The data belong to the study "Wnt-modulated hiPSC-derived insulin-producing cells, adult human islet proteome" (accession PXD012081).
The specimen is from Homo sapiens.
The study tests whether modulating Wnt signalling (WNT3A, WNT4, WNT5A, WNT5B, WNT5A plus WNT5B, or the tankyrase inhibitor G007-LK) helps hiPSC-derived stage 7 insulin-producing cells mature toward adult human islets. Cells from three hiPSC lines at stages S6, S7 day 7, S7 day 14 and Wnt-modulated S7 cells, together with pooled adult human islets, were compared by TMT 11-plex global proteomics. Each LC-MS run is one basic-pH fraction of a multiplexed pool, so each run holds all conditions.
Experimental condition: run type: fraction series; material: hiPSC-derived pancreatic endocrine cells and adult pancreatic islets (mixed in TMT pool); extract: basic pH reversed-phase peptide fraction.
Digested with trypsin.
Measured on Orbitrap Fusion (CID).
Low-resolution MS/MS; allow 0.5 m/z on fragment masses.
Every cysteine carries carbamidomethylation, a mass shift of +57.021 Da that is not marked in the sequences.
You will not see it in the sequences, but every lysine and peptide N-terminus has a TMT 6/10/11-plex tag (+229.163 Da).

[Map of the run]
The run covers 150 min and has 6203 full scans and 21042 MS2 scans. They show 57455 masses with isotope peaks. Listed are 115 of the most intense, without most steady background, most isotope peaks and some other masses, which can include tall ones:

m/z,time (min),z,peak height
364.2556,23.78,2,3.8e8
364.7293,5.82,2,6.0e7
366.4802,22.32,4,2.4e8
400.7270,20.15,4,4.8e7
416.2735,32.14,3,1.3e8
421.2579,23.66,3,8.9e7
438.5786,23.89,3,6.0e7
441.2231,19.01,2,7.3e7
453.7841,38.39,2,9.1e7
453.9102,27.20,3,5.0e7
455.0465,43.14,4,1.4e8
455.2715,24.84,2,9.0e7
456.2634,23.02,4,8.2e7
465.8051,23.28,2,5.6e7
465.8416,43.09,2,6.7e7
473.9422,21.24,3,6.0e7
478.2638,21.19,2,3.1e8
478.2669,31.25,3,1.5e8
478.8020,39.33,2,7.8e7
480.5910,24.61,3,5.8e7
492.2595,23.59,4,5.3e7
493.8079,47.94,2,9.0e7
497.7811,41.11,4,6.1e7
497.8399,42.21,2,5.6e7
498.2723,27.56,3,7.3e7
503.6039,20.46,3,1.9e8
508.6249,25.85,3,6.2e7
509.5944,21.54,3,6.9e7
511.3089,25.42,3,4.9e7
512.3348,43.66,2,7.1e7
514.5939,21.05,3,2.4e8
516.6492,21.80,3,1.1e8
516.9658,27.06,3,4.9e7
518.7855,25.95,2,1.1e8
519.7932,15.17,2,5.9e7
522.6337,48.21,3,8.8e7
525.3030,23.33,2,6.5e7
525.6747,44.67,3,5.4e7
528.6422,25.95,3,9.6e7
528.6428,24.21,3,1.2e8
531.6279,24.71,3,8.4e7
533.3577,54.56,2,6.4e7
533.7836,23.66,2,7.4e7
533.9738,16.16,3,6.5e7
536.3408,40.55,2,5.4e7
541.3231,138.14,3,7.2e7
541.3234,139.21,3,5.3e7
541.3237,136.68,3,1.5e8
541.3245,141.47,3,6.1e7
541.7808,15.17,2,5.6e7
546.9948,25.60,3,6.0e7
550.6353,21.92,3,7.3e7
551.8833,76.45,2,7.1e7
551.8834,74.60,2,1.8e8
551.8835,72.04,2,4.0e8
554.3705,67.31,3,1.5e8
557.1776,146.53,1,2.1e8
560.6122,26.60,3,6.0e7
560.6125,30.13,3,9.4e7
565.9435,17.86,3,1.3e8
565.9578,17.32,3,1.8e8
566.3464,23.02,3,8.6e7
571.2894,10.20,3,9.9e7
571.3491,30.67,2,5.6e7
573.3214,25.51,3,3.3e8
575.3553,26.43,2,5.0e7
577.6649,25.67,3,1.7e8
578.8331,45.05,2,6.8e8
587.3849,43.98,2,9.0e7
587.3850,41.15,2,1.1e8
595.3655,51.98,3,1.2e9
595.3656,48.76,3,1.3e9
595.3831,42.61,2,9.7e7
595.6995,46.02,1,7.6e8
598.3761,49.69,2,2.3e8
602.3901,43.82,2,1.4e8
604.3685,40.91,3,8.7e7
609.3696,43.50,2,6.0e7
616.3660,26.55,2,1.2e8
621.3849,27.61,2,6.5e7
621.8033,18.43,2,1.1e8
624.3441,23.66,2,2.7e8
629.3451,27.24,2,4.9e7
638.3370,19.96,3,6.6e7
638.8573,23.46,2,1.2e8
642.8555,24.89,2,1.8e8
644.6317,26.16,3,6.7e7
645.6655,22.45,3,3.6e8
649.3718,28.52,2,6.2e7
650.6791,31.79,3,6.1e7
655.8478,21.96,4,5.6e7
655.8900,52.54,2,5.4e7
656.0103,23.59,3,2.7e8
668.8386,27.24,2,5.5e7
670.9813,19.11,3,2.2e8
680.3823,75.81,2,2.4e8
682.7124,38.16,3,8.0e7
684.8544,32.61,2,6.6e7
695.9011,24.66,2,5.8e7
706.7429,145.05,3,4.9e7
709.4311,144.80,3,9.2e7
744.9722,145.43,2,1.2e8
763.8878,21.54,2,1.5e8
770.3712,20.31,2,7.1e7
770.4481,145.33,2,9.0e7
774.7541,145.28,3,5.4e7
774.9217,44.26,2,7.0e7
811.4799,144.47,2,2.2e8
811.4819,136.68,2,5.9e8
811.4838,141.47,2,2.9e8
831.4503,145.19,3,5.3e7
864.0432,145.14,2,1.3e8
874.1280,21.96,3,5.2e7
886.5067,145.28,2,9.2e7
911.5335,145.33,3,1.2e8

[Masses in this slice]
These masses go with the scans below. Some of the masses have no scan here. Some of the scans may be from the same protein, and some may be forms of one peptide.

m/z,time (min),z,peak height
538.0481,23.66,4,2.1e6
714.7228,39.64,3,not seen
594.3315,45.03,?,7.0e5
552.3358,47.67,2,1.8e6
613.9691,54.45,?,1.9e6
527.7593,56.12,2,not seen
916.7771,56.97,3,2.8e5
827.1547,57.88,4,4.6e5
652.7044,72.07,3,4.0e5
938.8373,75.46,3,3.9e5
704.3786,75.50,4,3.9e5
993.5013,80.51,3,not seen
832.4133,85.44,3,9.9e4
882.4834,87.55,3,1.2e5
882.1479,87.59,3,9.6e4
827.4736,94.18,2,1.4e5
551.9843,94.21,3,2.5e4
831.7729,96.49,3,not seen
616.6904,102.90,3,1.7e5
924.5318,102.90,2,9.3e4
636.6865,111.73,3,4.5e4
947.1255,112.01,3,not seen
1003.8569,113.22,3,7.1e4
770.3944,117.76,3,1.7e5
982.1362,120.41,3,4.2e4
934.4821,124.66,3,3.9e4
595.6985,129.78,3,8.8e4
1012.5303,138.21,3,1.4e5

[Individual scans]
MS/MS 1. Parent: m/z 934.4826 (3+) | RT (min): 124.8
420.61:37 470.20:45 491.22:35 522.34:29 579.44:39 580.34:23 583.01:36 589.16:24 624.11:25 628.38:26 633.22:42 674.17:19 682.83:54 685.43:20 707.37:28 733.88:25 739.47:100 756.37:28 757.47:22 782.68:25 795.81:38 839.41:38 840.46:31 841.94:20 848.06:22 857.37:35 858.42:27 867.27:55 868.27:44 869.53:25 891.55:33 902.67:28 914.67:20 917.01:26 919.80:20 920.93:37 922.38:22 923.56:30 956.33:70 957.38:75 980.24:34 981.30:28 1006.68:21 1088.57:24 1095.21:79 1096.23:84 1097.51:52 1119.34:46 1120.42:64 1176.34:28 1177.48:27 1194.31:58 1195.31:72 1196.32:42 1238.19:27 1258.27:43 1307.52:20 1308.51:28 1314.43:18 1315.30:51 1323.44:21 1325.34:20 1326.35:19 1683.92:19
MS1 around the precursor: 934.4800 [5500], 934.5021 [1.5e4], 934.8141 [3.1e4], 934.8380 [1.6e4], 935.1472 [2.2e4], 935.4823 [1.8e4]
Peptide: VTGPTATVYGCGTLVDLCQGPHLR (near certain, 99%)
Source protein: Threonine--tRNA ligase, mitochondrial (TARS2, Q9BW92)
Fragment annotation:
* 470.20 = y12^3+
* 522.34 = y4
* 682.83 = y18^3+
* 685.43 = b5
* 707.37 = y6
* 733.88 = y13^2+ or y20-H2O^3+
* 756.37 = b6
* 841.94 = y15^2+
* 857.37 = b7
* 867.27 = y7
* 923.56 = y16^2+
* 956.33 = b8
* 980.24 = y8
* 1095.21 = y9
* 1119.34 = b9
* 1176.34 = b10 or y10-H2O
* 1194.31 = y10
* 1307.52 = y11
* 1308.51 = a11
* 1314.43 = b23^2+

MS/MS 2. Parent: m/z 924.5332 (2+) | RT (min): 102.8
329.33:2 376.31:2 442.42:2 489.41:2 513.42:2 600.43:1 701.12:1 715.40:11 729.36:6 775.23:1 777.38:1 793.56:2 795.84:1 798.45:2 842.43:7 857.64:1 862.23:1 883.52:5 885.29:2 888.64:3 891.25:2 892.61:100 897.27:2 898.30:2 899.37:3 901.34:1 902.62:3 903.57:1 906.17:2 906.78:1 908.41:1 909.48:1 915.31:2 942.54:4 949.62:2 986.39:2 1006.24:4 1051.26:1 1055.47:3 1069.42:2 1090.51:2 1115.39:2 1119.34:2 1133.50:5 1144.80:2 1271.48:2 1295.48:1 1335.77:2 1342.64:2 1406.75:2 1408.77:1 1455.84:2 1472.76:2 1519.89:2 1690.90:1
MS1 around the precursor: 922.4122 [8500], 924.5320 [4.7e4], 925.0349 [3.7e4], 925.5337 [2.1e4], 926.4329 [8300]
Peptide: VIASELGSM[+15.9949]PELK (near certain, 99%)
Source protein: Leucine--tRNA ligase, cytoplasmic (LARS1, Q9P2J5)
Fragment annotation:
* 442.42 = b2
* 489.41 = y2
* 715.40 = y4
* 729.36 = b5
* 842.43 = b6
* 899.37 = b7
* 915.31 = precursor-H2O^2+
* 986.39 = b8
* 1115.39 = b9-H2O
* 1133.50 = b9
* 1519.89 = y12

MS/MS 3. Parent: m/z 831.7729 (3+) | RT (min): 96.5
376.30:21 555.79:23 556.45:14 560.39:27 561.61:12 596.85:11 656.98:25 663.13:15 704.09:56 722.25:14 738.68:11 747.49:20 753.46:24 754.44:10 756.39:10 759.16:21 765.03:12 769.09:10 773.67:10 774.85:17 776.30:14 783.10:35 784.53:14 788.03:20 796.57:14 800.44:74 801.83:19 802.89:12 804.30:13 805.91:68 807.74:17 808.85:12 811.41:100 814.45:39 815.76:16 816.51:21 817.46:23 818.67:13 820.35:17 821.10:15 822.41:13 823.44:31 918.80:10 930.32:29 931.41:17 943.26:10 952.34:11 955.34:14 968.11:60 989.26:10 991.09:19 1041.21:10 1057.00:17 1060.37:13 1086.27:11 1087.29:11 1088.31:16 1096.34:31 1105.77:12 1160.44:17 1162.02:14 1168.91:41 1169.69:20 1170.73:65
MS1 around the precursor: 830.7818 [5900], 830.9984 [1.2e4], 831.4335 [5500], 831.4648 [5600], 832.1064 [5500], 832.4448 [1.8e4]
Peptide: unidentified

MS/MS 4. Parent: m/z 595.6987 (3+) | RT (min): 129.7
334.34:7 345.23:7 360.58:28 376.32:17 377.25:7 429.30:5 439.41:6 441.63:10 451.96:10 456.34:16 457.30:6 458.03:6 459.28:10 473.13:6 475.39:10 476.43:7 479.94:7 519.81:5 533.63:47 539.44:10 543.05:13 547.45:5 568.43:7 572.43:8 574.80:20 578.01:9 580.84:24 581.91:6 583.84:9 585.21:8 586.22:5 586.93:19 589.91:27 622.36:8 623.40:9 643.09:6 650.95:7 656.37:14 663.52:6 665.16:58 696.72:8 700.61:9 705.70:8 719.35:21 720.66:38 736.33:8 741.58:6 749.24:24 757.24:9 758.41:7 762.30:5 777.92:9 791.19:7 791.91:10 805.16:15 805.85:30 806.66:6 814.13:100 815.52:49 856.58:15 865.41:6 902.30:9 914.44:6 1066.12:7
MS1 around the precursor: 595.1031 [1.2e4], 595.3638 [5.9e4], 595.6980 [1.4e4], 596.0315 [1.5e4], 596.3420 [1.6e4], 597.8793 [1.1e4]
Peptide: no reliable match

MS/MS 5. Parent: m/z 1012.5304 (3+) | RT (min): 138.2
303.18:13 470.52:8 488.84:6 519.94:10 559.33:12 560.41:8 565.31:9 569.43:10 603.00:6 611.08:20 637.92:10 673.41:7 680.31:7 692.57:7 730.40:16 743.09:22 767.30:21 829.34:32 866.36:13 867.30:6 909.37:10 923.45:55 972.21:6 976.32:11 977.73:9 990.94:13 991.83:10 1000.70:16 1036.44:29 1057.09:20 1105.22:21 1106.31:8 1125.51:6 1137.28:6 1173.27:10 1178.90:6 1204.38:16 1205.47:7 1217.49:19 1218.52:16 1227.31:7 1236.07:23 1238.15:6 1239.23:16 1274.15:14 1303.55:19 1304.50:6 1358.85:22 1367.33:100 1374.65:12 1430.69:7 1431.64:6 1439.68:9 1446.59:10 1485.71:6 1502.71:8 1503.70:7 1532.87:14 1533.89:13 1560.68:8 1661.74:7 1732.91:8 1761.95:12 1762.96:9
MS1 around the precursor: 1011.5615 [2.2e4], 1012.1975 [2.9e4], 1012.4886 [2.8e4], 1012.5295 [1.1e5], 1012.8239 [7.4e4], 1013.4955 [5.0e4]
Peptide: ECPEGHVVTYTPM[+15.9949]APGN[+0.9840]YLIAIK (toss-up, 40%); ECPEGHVVTYTPM[+15.9949]APGNYLIAIK as its M+1 isotope (long shot, 10%); ECPEGHVVTYTP[+15.9949]MAPGN[+0.9840]YLIAIK (long shot, 10%); ECPEGHVVTYTPMAP[+15.9949]GN[+0.9840]YLIAIK (long shot, 5%)
Source protein: Filamin-C (FLNC, Q14315), if the peptide is right
Fragment annotation for the first candidate:
* 470.52 = b6^2+
* 519.94 = b7^2+
* 569.43 = b8^2+
* 673.41 = y4
* 743.09 = b11-H2O^2+
* 767.30 = y12^2+
* 909.37 = b14^2+
* 977.73 = b16-H2O^2+
* 1125.51 = b18^2+
* 1173.27 = b19-H2O^2+
* 1274.15 = b21^2+
* 1502.71 = b11
* 1503.70 = b11 iso1

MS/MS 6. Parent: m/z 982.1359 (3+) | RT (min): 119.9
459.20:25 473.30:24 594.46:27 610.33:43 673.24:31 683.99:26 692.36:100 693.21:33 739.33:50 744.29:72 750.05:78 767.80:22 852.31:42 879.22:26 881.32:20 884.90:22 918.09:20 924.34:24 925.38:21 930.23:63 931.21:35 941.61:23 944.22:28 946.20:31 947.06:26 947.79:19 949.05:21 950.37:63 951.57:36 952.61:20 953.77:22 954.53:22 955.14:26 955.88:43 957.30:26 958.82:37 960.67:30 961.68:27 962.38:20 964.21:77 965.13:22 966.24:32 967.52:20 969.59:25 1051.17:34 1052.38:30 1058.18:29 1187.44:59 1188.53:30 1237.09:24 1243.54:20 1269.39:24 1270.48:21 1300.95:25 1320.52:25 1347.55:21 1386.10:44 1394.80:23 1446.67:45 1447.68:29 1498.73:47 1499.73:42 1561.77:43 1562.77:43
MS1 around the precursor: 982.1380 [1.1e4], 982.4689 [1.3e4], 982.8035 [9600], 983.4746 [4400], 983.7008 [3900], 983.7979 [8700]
Peptide: NDITAWQECVNNSMAQ[+0.9840]LEHQAVR (toss-up, 55%); NDITAWQECVN[+0.9840]NSMAQLEHQAVR (long shot, 35%)
Source protein: Pre-mRNA-splicing factor SPF27 (BCAS2, O75934)
Fragment annotation for the first candidate:
* 459.20 = b2
* 473.30 = y4
* 610.33 = y5
* 673.24 = b4
* 739.33 = y6
* 744.29 = b5
* 750.05 = y13^2+
* 852.31 = y7
* 879.22 = y15^2+
* 881.32 = b13^2+
* 930.23 = b6
* 931.21 = b6 iso1
* 944.22 = y16^2+
* 1187.44 = b8 or y20^2+
* 1243.54 = y21^2+
* 1300.95 = y22^2+ or b20^2+
* 1347.55 = b9
* 1386.10 = b22^2+
* 1446.67 = b10
* 1447.68 = b10 iso1
* 1498.73 = y13
* 1499.73 = y13 iso1

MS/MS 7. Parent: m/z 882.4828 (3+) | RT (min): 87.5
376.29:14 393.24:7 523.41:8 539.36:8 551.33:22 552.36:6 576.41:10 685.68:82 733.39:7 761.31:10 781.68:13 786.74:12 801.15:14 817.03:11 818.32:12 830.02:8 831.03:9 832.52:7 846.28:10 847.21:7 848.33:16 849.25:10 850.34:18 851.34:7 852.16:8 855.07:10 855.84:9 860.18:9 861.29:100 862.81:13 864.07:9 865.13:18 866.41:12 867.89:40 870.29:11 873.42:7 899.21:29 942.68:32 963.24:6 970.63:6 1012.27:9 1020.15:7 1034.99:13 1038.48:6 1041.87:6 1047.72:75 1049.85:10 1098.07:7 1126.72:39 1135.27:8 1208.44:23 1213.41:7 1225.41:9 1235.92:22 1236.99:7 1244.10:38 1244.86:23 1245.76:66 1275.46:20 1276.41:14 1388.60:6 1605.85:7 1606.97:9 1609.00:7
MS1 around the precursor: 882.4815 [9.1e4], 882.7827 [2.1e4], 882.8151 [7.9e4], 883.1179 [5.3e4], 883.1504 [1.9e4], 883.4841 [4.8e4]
Peptide: YGTPISPQSDKFCETVK as its M+1 isotope (near certain, 99%)
Source protein: Lecithin retinol acyltransferase (LRAT, O95237)
Fragment annotation:
* 376.29 = y1
* 393.24 = b1
* 551.33 = b3
* 552.36 = b3 iso1
* 576.41 = y3
* 685.68 = y7^2+
* 733.39 = a5
* 761.31 = b5
* 786.74 = y9^2+
* 817.03 = b11^2+
* 848.33 = b6
* 849.25 = b6 iso1
* 850.34 = y10^2+
* 865.13 = y5
* 899.21 = y11^2+
* 942.68 = y12^2+
* 970.63 = b13^2+
* 1012.27 = y6
* 1034.99 = b14^2+
* 1038.48 = y14-H2O^2+
* 1047.72 = y14^2+
* 1098.07 = y15^2+
* 1126.72 = y16^2+
* 1135.27 = b16^2+
* 1275.46 = b10
* 1276.41 = b10 iso1

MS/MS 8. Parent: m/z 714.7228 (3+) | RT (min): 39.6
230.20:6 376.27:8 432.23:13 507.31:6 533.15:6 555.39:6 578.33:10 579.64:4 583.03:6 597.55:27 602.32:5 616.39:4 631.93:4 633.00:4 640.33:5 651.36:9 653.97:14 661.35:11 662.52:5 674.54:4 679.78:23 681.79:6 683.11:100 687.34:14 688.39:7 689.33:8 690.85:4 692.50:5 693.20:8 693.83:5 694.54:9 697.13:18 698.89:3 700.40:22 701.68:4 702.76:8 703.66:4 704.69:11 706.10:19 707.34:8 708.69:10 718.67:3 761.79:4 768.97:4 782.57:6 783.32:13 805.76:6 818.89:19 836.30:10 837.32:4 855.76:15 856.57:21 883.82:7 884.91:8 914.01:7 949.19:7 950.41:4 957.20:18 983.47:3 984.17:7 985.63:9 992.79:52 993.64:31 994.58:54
Peptide: SDTSSKEIEEAMK (near certain, 99%)
Source protein: Serine/arginine-rich splicing factor 11 (SRSF11, Q05519)
Fragment annotation:
* 376.27 = y1
* 432.23 = b2
* 507.31 = y2
* 578.33 = y3
* 597.55 = b7^2+
* 602.32 = b4-H2O
* 653.97 = b8^2+
* 783.32 = b10^2+
* 818.89 = b11^2+
* 836.30 = y5
* 837.32 = y5 iso1

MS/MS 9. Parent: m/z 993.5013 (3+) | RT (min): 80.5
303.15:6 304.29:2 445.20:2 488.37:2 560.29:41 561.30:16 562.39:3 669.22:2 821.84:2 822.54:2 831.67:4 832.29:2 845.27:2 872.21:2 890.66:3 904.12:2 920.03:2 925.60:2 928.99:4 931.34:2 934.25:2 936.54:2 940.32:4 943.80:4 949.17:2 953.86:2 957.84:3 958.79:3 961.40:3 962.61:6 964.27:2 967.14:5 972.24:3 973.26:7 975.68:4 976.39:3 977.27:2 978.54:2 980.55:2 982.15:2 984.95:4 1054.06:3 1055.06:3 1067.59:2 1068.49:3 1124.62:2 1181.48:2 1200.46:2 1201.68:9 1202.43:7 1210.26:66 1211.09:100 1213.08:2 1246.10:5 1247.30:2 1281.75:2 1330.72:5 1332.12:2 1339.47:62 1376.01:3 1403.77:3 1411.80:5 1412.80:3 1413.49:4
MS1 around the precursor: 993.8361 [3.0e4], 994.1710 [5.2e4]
Peptide: SAGDPSQPRPNPPTFAQGVINEADQR (very likely, 90%)
Source protein: Histone-lysine N-methyltransferase 2D (KMT2D, O14686)
Fragment annotation:
* 303.15 = y2
* 445.20 = b3
* 560.29 = b4
* 561.30 = b4 iso1
* 1054.06 = y19^2+
* 1210.26 = y22^2+

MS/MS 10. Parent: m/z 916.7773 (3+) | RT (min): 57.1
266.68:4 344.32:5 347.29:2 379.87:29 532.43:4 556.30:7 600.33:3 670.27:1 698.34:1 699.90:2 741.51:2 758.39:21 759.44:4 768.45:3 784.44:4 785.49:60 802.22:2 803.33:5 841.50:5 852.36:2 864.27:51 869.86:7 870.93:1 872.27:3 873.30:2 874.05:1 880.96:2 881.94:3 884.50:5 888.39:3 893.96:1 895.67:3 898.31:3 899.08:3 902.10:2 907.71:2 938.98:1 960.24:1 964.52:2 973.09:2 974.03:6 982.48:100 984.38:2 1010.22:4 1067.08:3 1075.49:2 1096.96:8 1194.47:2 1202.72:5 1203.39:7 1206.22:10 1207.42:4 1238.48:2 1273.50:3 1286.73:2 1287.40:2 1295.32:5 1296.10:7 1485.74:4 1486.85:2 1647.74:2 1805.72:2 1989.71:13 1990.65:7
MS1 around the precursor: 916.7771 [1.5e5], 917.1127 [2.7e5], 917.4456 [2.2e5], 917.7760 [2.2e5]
Peptide: NPDNDPQGPWCYTTDPEKR (near certain, 99%)
Source protein: Plasminogen (PLG, P00747)
Fragment annotation:
* 266.68 = y2^2+
* 344.32 = b1
* 379.87 = y4^2+
* 532.43 = y2
* 556.30 = b3
* 670.27 = b4
* 741.51 = y4-NH3
* 758.39 = y4
* 759.44 = y4 iso1
* 768.45 = b5-NH3
* 785.49 = b5
* 841.50 = y11^2+
* 864.27 = b6-H2O
* 869.86 = y12^2+
* 982.48 = y14^2+
* 1075.49 = y7
* 1096.96 = y16^2+
* 1203.39 = y18^2+

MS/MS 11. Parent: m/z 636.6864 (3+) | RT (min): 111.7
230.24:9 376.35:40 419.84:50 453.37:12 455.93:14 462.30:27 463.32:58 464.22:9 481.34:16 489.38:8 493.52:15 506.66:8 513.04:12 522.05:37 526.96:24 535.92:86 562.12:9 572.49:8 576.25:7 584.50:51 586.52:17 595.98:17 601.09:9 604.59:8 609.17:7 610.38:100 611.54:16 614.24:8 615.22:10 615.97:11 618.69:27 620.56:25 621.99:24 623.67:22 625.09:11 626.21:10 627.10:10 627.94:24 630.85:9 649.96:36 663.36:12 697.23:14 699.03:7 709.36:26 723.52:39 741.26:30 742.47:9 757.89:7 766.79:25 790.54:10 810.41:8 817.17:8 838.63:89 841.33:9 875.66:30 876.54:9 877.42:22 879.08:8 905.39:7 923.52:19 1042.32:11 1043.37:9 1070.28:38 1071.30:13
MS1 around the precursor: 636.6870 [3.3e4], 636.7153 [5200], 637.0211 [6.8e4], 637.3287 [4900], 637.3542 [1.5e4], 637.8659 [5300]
Peptide: RTYSVSFPMFSK (near certain, 99%)
Source protein: Glutathione peroxidase 7 (GPX7, Q96SL4)
Fragment annotation:
* 376.35 = y1
* 419.84 = y5^2+
* 453.37 = b6-H2O^2+
* 462.30 = b6^2+
* 463.32 = y2
* 464.22 = y2 iso1
* 493.52 = y6^2+
* 526.96 = b7-H2O^2+
* 535.92 = b7^2+
* 584.50 = b8^2+
* 586.52 = y8^2+
* 610.38 = y3
* 611.54 = y3 iso1
* 630.85 = precursor-H2O^3+
* 649.96 = b9^2+
* 723.52 = b10^2+
* 741.26 = y4
* 757.89 = b11-H2O^2+
* 766.79 = b11^2+
* 838.63 = y5
* 905.39 = b6-H2O
* 923.52 = b6

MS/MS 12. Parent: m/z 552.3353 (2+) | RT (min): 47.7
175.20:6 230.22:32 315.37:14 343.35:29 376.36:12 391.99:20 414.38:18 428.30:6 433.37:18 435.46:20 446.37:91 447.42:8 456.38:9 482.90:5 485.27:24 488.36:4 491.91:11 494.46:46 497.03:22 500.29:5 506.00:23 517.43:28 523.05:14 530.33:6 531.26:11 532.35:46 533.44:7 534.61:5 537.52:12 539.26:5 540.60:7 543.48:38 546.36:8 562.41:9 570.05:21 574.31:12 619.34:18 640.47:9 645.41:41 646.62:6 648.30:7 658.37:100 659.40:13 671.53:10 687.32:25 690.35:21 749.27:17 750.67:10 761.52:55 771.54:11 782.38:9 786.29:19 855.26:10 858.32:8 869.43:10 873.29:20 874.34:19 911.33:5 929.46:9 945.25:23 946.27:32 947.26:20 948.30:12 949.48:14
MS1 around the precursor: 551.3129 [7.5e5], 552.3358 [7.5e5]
Peptide: LLSDISAR (near certain, 99%)
Source protein: Cysteine protease ATG4A (ATG4A, Q8WYN0)
Fragment annotation:
* 175.20 = y1
* 315.37 = a1
* 343.35 = b1
* 428.30 = y4-H2O
* 446.37 = y4
* 447.42 = y4 iso1
* 456.38 = b2
* 640.47 = b4-H2O
* 648.30 = y6
* 658.37 = b4
* 659.40 = b4 iso1
* 761.52 = y7
* 771.54 = b5

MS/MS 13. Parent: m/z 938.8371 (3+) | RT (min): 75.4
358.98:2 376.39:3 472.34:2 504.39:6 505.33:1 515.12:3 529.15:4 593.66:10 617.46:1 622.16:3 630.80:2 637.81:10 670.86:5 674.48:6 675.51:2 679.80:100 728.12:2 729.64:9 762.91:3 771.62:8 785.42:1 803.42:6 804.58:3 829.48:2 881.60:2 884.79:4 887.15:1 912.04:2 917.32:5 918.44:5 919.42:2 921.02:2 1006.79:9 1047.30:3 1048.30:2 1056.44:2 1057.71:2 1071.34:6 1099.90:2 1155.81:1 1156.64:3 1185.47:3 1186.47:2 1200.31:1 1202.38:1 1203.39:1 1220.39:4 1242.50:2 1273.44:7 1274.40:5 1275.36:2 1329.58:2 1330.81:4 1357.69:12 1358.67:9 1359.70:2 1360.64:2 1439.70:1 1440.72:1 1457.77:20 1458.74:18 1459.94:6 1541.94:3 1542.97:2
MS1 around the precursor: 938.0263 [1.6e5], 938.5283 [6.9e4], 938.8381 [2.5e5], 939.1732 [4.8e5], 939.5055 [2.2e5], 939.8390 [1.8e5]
Peptide: KELGGLEGDPSPEEDEGIQK (near certain, 99%)
Source protein: Protein canopy homolog 3 (CNPY3, Q9BT09)
Fragment annotation:
* 376.39 = y1
* 472.34 = b5^2+
* 504.39 = y2
* 505.33 = y2 iso1
* 593.66 = b7^2+
* 637.81 = y9^2+
* 674.48 = y4
* 675.51 = y4 iso1
* 679.80 = b9^2+
* 728.12 = b10^2+
* 729.64 = y11^2+
* 771.62 = b11^2+
* 803.42 = y5
* 804.58 = y5 iso1
* 1006.79 = b15^2+
* 1047.30 = y7
* 1048.30 = y7 iso1
* 1056.44 = b6
* 1185.47 = b7
* 1186.47 = b7 iso1
* 1220.39 = b19^2+
* 1273.44 = y9
* 1274.40 = y9 iso1
* 1357.69 = b9
* 1358.67 = b9 iso1
* 1457.77 = y11
* 1458.74 = y11 iso1
* 1541.94 = b11
* 1542.97 = b11 iso1

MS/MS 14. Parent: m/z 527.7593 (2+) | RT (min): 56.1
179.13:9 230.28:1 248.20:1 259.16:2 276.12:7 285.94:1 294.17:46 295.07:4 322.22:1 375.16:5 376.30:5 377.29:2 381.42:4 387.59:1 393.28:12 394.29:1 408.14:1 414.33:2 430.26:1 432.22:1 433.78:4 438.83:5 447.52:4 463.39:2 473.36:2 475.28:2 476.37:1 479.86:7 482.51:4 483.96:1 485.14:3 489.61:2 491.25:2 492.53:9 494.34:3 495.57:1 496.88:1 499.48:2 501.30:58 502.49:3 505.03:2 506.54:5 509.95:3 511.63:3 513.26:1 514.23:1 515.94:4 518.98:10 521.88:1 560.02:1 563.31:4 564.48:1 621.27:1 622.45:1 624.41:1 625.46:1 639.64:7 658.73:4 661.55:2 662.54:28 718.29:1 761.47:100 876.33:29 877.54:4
Peptide: FGEVVDC (near certain, 99%)
Source protein: Heterogeneous nuclear ribonucleoprotein A/B (HNRNPAB, Q99729) (or a close relative)
Fragment annotation:
* 179.13 = y1
* 276.12 = y2-H2O
* 294.17 = y2
* 375.16 = y3-H2O
* 393.28 = y3
* 394.29 = y3 iso1
* 492.53 = y4
* 518.98 = precursor-H2O^2+
* 563.31 = b3
* 564.48 = b3 iso1
* 662.54 = b4
* 761.47 = b5
* 876.33 = b6

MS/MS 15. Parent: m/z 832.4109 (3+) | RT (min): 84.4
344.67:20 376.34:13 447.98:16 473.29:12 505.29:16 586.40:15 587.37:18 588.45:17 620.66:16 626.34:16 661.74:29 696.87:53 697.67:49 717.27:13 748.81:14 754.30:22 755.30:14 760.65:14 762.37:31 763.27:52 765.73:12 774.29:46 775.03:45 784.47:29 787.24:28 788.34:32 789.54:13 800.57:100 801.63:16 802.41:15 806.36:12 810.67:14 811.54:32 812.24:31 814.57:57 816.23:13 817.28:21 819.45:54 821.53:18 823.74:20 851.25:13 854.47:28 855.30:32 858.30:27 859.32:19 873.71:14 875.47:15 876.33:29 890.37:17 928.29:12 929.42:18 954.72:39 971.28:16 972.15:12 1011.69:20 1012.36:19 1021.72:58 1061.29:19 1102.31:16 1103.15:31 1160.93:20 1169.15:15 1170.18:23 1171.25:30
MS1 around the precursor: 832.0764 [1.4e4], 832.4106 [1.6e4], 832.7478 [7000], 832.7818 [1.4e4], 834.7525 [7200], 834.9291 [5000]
Peptide: ADR[+0.9840]DESSPYAAMLAAQDVAQR (toss-up, 50%); ADRDESSPYAAMLAAQDVAQR as its M+1 isotope (long shot, 15%); ADRDESSPYAAMLAAQ[+0.9840]DVAQR (long shot, 10%)
Source protein: Small ribosomal subunit protein uS11 (RPS14, P62263), if the peptide is right
Fragment annotation for the first candidate:
* 344.67 = b4^2+
* 473.29 = y4
* 587.37 = y11^2+
* 626.34 = b9^2+
* 661.74 = b10^2+
* 763.27 = b12^2+
* 787.24 = y7
* 817.28 = b5
* 819.45 = b13^2+
* 855.30 = b14^2+
* 858.30 = y8
* 890.37 = b15^2+
* 954.72 = b16^2+
* 1012.36 = b17^2+
* 1160.93 = b20^2+

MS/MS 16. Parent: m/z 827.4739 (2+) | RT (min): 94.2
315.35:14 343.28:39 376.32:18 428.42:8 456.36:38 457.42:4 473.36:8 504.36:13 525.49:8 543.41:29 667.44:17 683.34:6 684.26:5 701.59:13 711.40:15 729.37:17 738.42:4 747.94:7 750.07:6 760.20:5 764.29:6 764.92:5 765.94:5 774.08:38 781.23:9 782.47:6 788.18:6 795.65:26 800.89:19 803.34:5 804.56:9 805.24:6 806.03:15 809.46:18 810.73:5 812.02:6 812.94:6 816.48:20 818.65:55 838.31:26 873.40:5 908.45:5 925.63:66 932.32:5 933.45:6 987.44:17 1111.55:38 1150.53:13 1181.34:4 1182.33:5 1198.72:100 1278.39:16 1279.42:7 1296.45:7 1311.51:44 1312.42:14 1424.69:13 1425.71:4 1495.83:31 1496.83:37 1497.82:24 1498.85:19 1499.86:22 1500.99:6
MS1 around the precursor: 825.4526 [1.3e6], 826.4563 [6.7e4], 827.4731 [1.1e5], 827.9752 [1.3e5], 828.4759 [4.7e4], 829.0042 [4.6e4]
Peptide: LISWSGNYQK (near certain, 99%)
Source protein: Echinoderm microtubule-associated protein-like 1 (EML1, O00423)
Fragment annotation:
* 315.35 = a1
* 343.28 = b1
* 376.32 = y1
* 428.42 = a2
* 456.36 = b2
* 457.42 = b2 iso1
* 504.36 = y2
* 525.49 = b3-H2O
* 543.41 = b3
* 667.44 = y3
* 701.59 = a4
* 711.40 = b4-H2O
* 729.37 = b4
* 764.29 = y4-NH3
* 781.23 = y4
* 816.48 = b5
* 818.65 = precursor-H2O^2+
* 838.31 = y5
* 873.40 = b6
* 908.45 = y6-NH3
* 925.63 = y6
* 987.44 = b7
* 1111.55 = y7
* 1150.53 = b8
* 1198.72 = y8
* 1311.51 = y9
* 1312.42 = y9 iso1

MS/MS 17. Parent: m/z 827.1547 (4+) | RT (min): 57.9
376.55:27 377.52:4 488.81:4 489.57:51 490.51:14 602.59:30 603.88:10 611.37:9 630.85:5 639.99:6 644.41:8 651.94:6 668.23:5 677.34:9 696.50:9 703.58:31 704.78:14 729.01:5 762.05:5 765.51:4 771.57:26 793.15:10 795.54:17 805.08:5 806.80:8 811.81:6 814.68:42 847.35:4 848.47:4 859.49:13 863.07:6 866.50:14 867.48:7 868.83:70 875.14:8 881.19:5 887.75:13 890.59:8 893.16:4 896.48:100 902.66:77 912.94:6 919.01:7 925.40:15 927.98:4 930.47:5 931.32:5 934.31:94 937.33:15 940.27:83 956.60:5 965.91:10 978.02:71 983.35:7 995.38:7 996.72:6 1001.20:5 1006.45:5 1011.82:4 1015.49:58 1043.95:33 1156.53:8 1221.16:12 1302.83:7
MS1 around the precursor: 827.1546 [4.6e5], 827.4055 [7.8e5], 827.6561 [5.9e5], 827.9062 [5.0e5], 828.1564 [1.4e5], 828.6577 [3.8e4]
Peptide: DGQPCM[+15.9949]DHDRQTGEGVGPQEYTLLK (near certain, 99%)
Source protein: Leucine--tRNA ligase, cytoplasmic (LARS1, Q9P2J5)
Fragment annotation:
* 376.55 = y1
* 377.52 = y1 iso1
* 489.57 = y2
* 490.51 = y2 iso1
* 602.59 = y3
* 677.34 = b16^3+
* 703.58 = y4
* 866.50 = y5
* 867.48 = y5 iso1
* 868.83 = b21^3+
* 925.40 = y15^2+
* 937.33 = b14^2+

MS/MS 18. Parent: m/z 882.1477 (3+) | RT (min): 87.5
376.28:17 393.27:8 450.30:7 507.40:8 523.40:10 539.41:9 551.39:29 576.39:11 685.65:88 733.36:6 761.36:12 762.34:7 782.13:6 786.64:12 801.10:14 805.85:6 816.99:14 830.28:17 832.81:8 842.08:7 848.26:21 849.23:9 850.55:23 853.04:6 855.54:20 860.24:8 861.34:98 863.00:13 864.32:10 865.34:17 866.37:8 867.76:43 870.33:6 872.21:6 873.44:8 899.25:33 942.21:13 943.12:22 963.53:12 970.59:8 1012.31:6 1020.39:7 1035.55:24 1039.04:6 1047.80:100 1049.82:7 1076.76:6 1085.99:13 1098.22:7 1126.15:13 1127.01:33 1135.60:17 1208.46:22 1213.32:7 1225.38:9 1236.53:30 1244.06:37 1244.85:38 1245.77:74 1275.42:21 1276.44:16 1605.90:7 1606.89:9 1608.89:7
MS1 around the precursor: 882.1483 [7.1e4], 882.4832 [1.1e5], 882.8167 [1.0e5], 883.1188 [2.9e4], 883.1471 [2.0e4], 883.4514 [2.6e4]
Peptide: YGTPISPQSDKFCETVK (near certain, 99%)
Source protein: Lecithin retinol acyltransferase (LRAT, O95237)
Fragment annotation:
* 376.28 = y1
* 393.27 = b1
* 450.30 = b2
* 551.39 = b3
* 576.39 = y3
* 685.65 = y7^2+
* 733.36 = a5
* 761.36 = b5
* 762.34 = b5 iso1
* 786.64 = y9^2+
* 816.99 = b11^2+
* 830.28 = b6-H2O
* 848.26 = b6 or y5-NH3
* 850.55 = y10^2+
* 865.34 = y5
* 866.37 = y5 iso1
* 899.25 = y11^2+
* 942.21 = y12^2+
* 970.59 = b13^2+
* 1012.31 = y6
* 1047.80 = y14^2+
* 1085.99 = b15^2+
* 1098.22 = y15^2+
* 1126.15 = b16-H2O^2+
* 1127.01 = y16^2+
* 1275.42 = b10
* 1276.44 = b10 iso1

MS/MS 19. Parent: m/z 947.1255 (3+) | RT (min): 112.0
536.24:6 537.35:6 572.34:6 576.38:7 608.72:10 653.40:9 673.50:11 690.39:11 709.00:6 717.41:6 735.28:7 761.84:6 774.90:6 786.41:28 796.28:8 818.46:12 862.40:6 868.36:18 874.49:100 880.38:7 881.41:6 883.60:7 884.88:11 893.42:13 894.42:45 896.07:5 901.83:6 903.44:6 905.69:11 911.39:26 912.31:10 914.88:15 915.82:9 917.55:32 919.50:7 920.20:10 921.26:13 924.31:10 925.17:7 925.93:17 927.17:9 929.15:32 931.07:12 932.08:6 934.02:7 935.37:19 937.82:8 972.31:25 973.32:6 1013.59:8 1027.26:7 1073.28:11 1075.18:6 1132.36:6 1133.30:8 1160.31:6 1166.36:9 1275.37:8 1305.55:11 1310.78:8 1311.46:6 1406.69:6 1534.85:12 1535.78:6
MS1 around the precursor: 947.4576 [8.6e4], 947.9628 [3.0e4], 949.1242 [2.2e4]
Peptide: DNLTLWTSDMQGDGEEQNKEA (very likely, 90%)
Source protein: 14-3-3 protein epsilon (YWHAE, P62258)
Fragment annotation:
* 572.34 = b3
* 576.38 = y3
* 653.40 = y10^2+
* 690.39 = y4
* 717.41 = y11^2+
* 786.41 = b5
* 796.28 = b12^2+
* 818.46 = y5
* 972.31 = b6
* 973.32 = b6 iso1
* 1275.37 = b9
* 1305.55 = y10
* 1406.69 = b10
* 1534.85 = b11
* 1535.78 = b11 iso1

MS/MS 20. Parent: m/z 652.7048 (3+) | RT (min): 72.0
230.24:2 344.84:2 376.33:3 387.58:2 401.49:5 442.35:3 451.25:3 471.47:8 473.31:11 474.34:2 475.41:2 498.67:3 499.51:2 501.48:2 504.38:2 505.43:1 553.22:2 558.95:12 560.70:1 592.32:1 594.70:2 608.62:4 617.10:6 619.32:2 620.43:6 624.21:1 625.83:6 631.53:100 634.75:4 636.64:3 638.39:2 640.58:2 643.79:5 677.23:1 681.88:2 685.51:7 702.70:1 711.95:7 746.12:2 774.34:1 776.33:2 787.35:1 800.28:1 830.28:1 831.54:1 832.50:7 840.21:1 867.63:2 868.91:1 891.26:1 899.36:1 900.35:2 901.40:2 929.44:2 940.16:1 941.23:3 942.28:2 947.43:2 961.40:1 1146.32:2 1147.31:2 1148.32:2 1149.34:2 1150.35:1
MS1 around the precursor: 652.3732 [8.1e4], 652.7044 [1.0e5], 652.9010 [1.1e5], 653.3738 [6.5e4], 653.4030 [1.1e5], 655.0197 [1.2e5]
Peptide: KTIVTDVFQGSM[+15.9949]R (near certain, 99%)
Source protein: Ubiquitin carboxyl-terminal hydrolase 39 (USP39, Q53GS9)
Fragment annotation:
* 401.49 = b3^2+
* 558.95 = b6^2+
* 608.62 = b7^2+
* 625.83 = y11-H2O^2+
* 634.75 = y11^2+
* 685.51 = y12^2+
* 746.12 = b9^2+

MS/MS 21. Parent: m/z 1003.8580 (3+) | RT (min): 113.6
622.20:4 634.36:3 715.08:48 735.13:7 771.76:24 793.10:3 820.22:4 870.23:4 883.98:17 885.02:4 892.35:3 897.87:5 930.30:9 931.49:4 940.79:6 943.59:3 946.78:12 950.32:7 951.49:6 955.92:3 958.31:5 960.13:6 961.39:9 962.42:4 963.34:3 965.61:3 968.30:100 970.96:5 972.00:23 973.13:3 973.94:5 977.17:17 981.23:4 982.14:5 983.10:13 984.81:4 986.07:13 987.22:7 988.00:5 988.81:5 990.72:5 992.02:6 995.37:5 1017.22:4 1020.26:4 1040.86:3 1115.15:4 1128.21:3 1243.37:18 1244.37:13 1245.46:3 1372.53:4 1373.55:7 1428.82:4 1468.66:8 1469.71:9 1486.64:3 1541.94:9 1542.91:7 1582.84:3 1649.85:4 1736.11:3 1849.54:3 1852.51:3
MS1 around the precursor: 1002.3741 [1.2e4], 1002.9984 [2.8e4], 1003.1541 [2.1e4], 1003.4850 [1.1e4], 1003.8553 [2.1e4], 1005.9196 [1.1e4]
Peptide: LKLPNCEDLPQPESPEAANCIR (very likely, 90%)
Source protein: Inactive tyrosine-protein kinase transmembrane receptor ROR1 (ROR1, Q01973)
Fragment annotation:
* 622.20 = y11^2+
* 715.08 = b8^2+
* 771.76 = b9^2+
* 883.98 = b11^2+
* 930.30 = y8
* 931.49 = y8 iso1
* 1243.37 = y11
* 1244.37 = y11 iso1
* 1428.82 = b8
* 1468.66 = y13
* 1469.71 = y13 iso1
* 1541.94 = b9
* 1542.91 = b9 iso1

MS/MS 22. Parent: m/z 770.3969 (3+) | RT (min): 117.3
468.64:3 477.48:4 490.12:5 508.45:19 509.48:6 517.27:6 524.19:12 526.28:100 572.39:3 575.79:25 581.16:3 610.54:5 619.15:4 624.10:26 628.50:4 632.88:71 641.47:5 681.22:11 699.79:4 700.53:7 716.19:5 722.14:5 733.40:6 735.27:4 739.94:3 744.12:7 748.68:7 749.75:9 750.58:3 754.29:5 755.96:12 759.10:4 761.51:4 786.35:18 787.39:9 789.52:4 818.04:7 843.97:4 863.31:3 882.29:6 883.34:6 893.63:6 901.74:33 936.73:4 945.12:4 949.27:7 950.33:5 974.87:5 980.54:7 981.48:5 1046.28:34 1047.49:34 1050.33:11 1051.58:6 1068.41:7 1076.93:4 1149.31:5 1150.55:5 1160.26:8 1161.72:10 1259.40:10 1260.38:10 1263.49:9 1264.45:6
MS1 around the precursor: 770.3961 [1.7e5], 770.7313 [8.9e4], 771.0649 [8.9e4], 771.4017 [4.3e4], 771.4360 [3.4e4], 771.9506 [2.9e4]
Peptide: RSFITTDVNPYYDSFVR (near certain, 99%)
Source protein: Leucine--tRNA ligase, cytoplasmic (LARS1, Q9P2J5)
Fragment annotation:
* 490.12 = y4-H2O
* 524.19 = y8^2+
* 526.28 = b7^2+
* 575.79 = b8^2+
* 681.22 = b10^2+
* 733.40 = b4
* 786.35 = y6
* 787.39 = y6 iso1
* 843.97 = b12^2+
* 901.74 = b13^2+
* 949.27 = y7
* 950.33 = y7 iso1
* 1046.28 = y8
* 1050.33 = b7
* 1160.26 = y9
* 1259.40 = y10
* 1260.38 = y10 iso1
* 1263.49 = b9
* 1264.45 = b9 iso1

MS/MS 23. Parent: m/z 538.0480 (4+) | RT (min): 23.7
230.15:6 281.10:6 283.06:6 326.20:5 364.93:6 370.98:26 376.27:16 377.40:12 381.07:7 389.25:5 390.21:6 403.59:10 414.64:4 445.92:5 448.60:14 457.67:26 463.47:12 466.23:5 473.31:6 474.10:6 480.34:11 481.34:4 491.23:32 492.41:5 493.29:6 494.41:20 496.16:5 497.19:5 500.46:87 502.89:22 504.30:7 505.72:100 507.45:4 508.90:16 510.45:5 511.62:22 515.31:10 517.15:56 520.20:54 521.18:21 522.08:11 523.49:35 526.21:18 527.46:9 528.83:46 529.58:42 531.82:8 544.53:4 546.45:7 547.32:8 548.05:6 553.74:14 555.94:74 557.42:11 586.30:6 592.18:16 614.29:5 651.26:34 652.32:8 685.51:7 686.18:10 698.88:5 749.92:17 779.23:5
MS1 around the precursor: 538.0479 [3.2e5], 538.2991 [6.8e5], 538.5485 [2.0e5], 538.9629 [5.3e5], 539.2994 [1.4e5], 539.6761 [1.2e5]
Peptide: LHSGEKPYQCDK (near certain, 99%)
Source protein: Zinc finger E-box-binding homeobox 2 (ZEB2, O60315) (or a close relative)
Fragment annotation:
* 370.98 = b6^3+
* 376.27 = y1
* 457.67 = b8^3+
* 473.31 = y2-H2O
* 480.34 = b2
* 481.34 = b2 iso1
* 491.23 = y2
* 492.41 = y2 iso1
* 500.46 = b9^3+
* 520.20 = y6^2+
* 553.74 = b10^3+
* 555.94 = b6^2+
* 557.42 = y10^3+
* 592.18 = b11^3+
* 651.26 = y3
* 652.32 = y3 iso1
* 686.18 = b8^2+
* 698.88 = y7^2+
* 749.92 = b9^2+
* 779.23 = y4

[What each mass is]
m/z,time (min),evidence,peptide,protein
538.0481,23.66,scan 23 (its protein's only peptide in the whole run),LHSGEKPYQCDK,ZEB2 (or a close relative) (rests on one peptide)
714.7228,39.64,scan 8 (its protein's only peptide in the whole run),SDTSSKEIEEAMK,SRSF11 (rests on one peptide)
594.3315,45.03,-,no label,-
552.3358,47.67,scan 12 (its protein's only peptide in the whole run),LLSDISAR,ATG4A (rests on one peptide)
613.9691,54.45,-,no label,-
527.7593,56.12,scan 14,FGEVVDC,HNRNPAB (or a close relative)
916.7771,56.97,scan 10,NPDNDPQGPWCYTTDPEKR,PLG
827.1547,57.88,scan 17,DGQPCM[+15.9949]DHDRQTGEGVGPQEYTLLK,LARS1
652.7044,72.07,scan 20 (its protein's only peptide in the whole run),KTIVTDVFQGSM[+15.9949]R,USP39 (rests on one peptide)
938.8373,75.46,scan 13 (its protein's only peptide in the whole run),KELGGLEGDPSPEEDEGIQK,CNPY3 (rests on one peptide)
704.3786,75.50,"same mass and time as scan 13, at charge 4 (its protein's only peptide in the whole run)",KELGGLEGDPSPEEDEGIQK,CNPY3 (rests on one peptide)
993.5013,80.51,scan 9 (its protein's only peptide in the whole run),SAGDPSQPRPNPPTFAQGVINEADQR,KMT2D (rests on one peptide)
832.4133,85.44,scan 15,ADR[+0.9840]DESSPYAAMLAAQDVAQR (only a guess),"RPS14, if the peptide is right"
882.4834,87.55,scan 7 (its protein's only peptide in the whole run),YGTPISPQSDKFCETVK as its M+1 isotope,LRAT (rests on one peptide)
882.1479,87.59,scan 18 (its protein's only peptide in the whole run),YGTPISPQSDKFCETVK,LRAT (rests on one peptide)
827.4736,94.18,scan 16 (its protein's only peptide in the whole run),LISWSGNYQK,EML1 (rests on one peptide)
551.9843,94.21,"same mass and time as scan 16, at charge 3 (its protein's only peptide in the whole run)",LISWSGNYQK,EML1 (rests on one peptide)
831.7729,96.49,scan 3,no label,-
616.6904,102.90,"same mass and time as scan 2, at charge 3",VIASELGSM[+15.9949]PELK,LARS1
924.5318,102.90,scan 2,VIASELGSM[+15.9949]PELK,LARS1
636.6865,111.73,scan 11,RTYSVSFPMFSK,GPX7
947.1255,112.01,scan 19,DNLTLWTSDMQGDGEEQNKEA,YWHAE
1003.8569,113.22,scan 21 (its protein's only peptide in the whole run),LKLPNCEDLPQPESPEAANCIR,ROR1 (rests on one peptide)
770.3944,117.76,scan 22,RSFITTDVNPYYDSFVR,LARS1
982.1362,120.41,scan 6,NDITAWQECVNNSMAQ[+0.9840]LEHQAVR (site uncertain),BCAS2
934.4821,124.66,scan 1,VTGPTATVYGCGTLVDLCQGPHLR,TARS2
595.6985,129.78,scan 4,no label,-
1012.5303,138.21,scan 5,ECPEGHVVTYTPM[+15.9949]APGN[+0.9840]YLIAIK (only a guess),"FLNC, if the peptide is right"

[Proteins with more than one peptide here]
- Scans 2, 17 and 22: 3 peptides of Leucine--tRNA ligase, cytoplasmic (LARS1, Q9P2J5). These scans cover residues 203-219, 244-268 and 971-983 of its 1176 residues.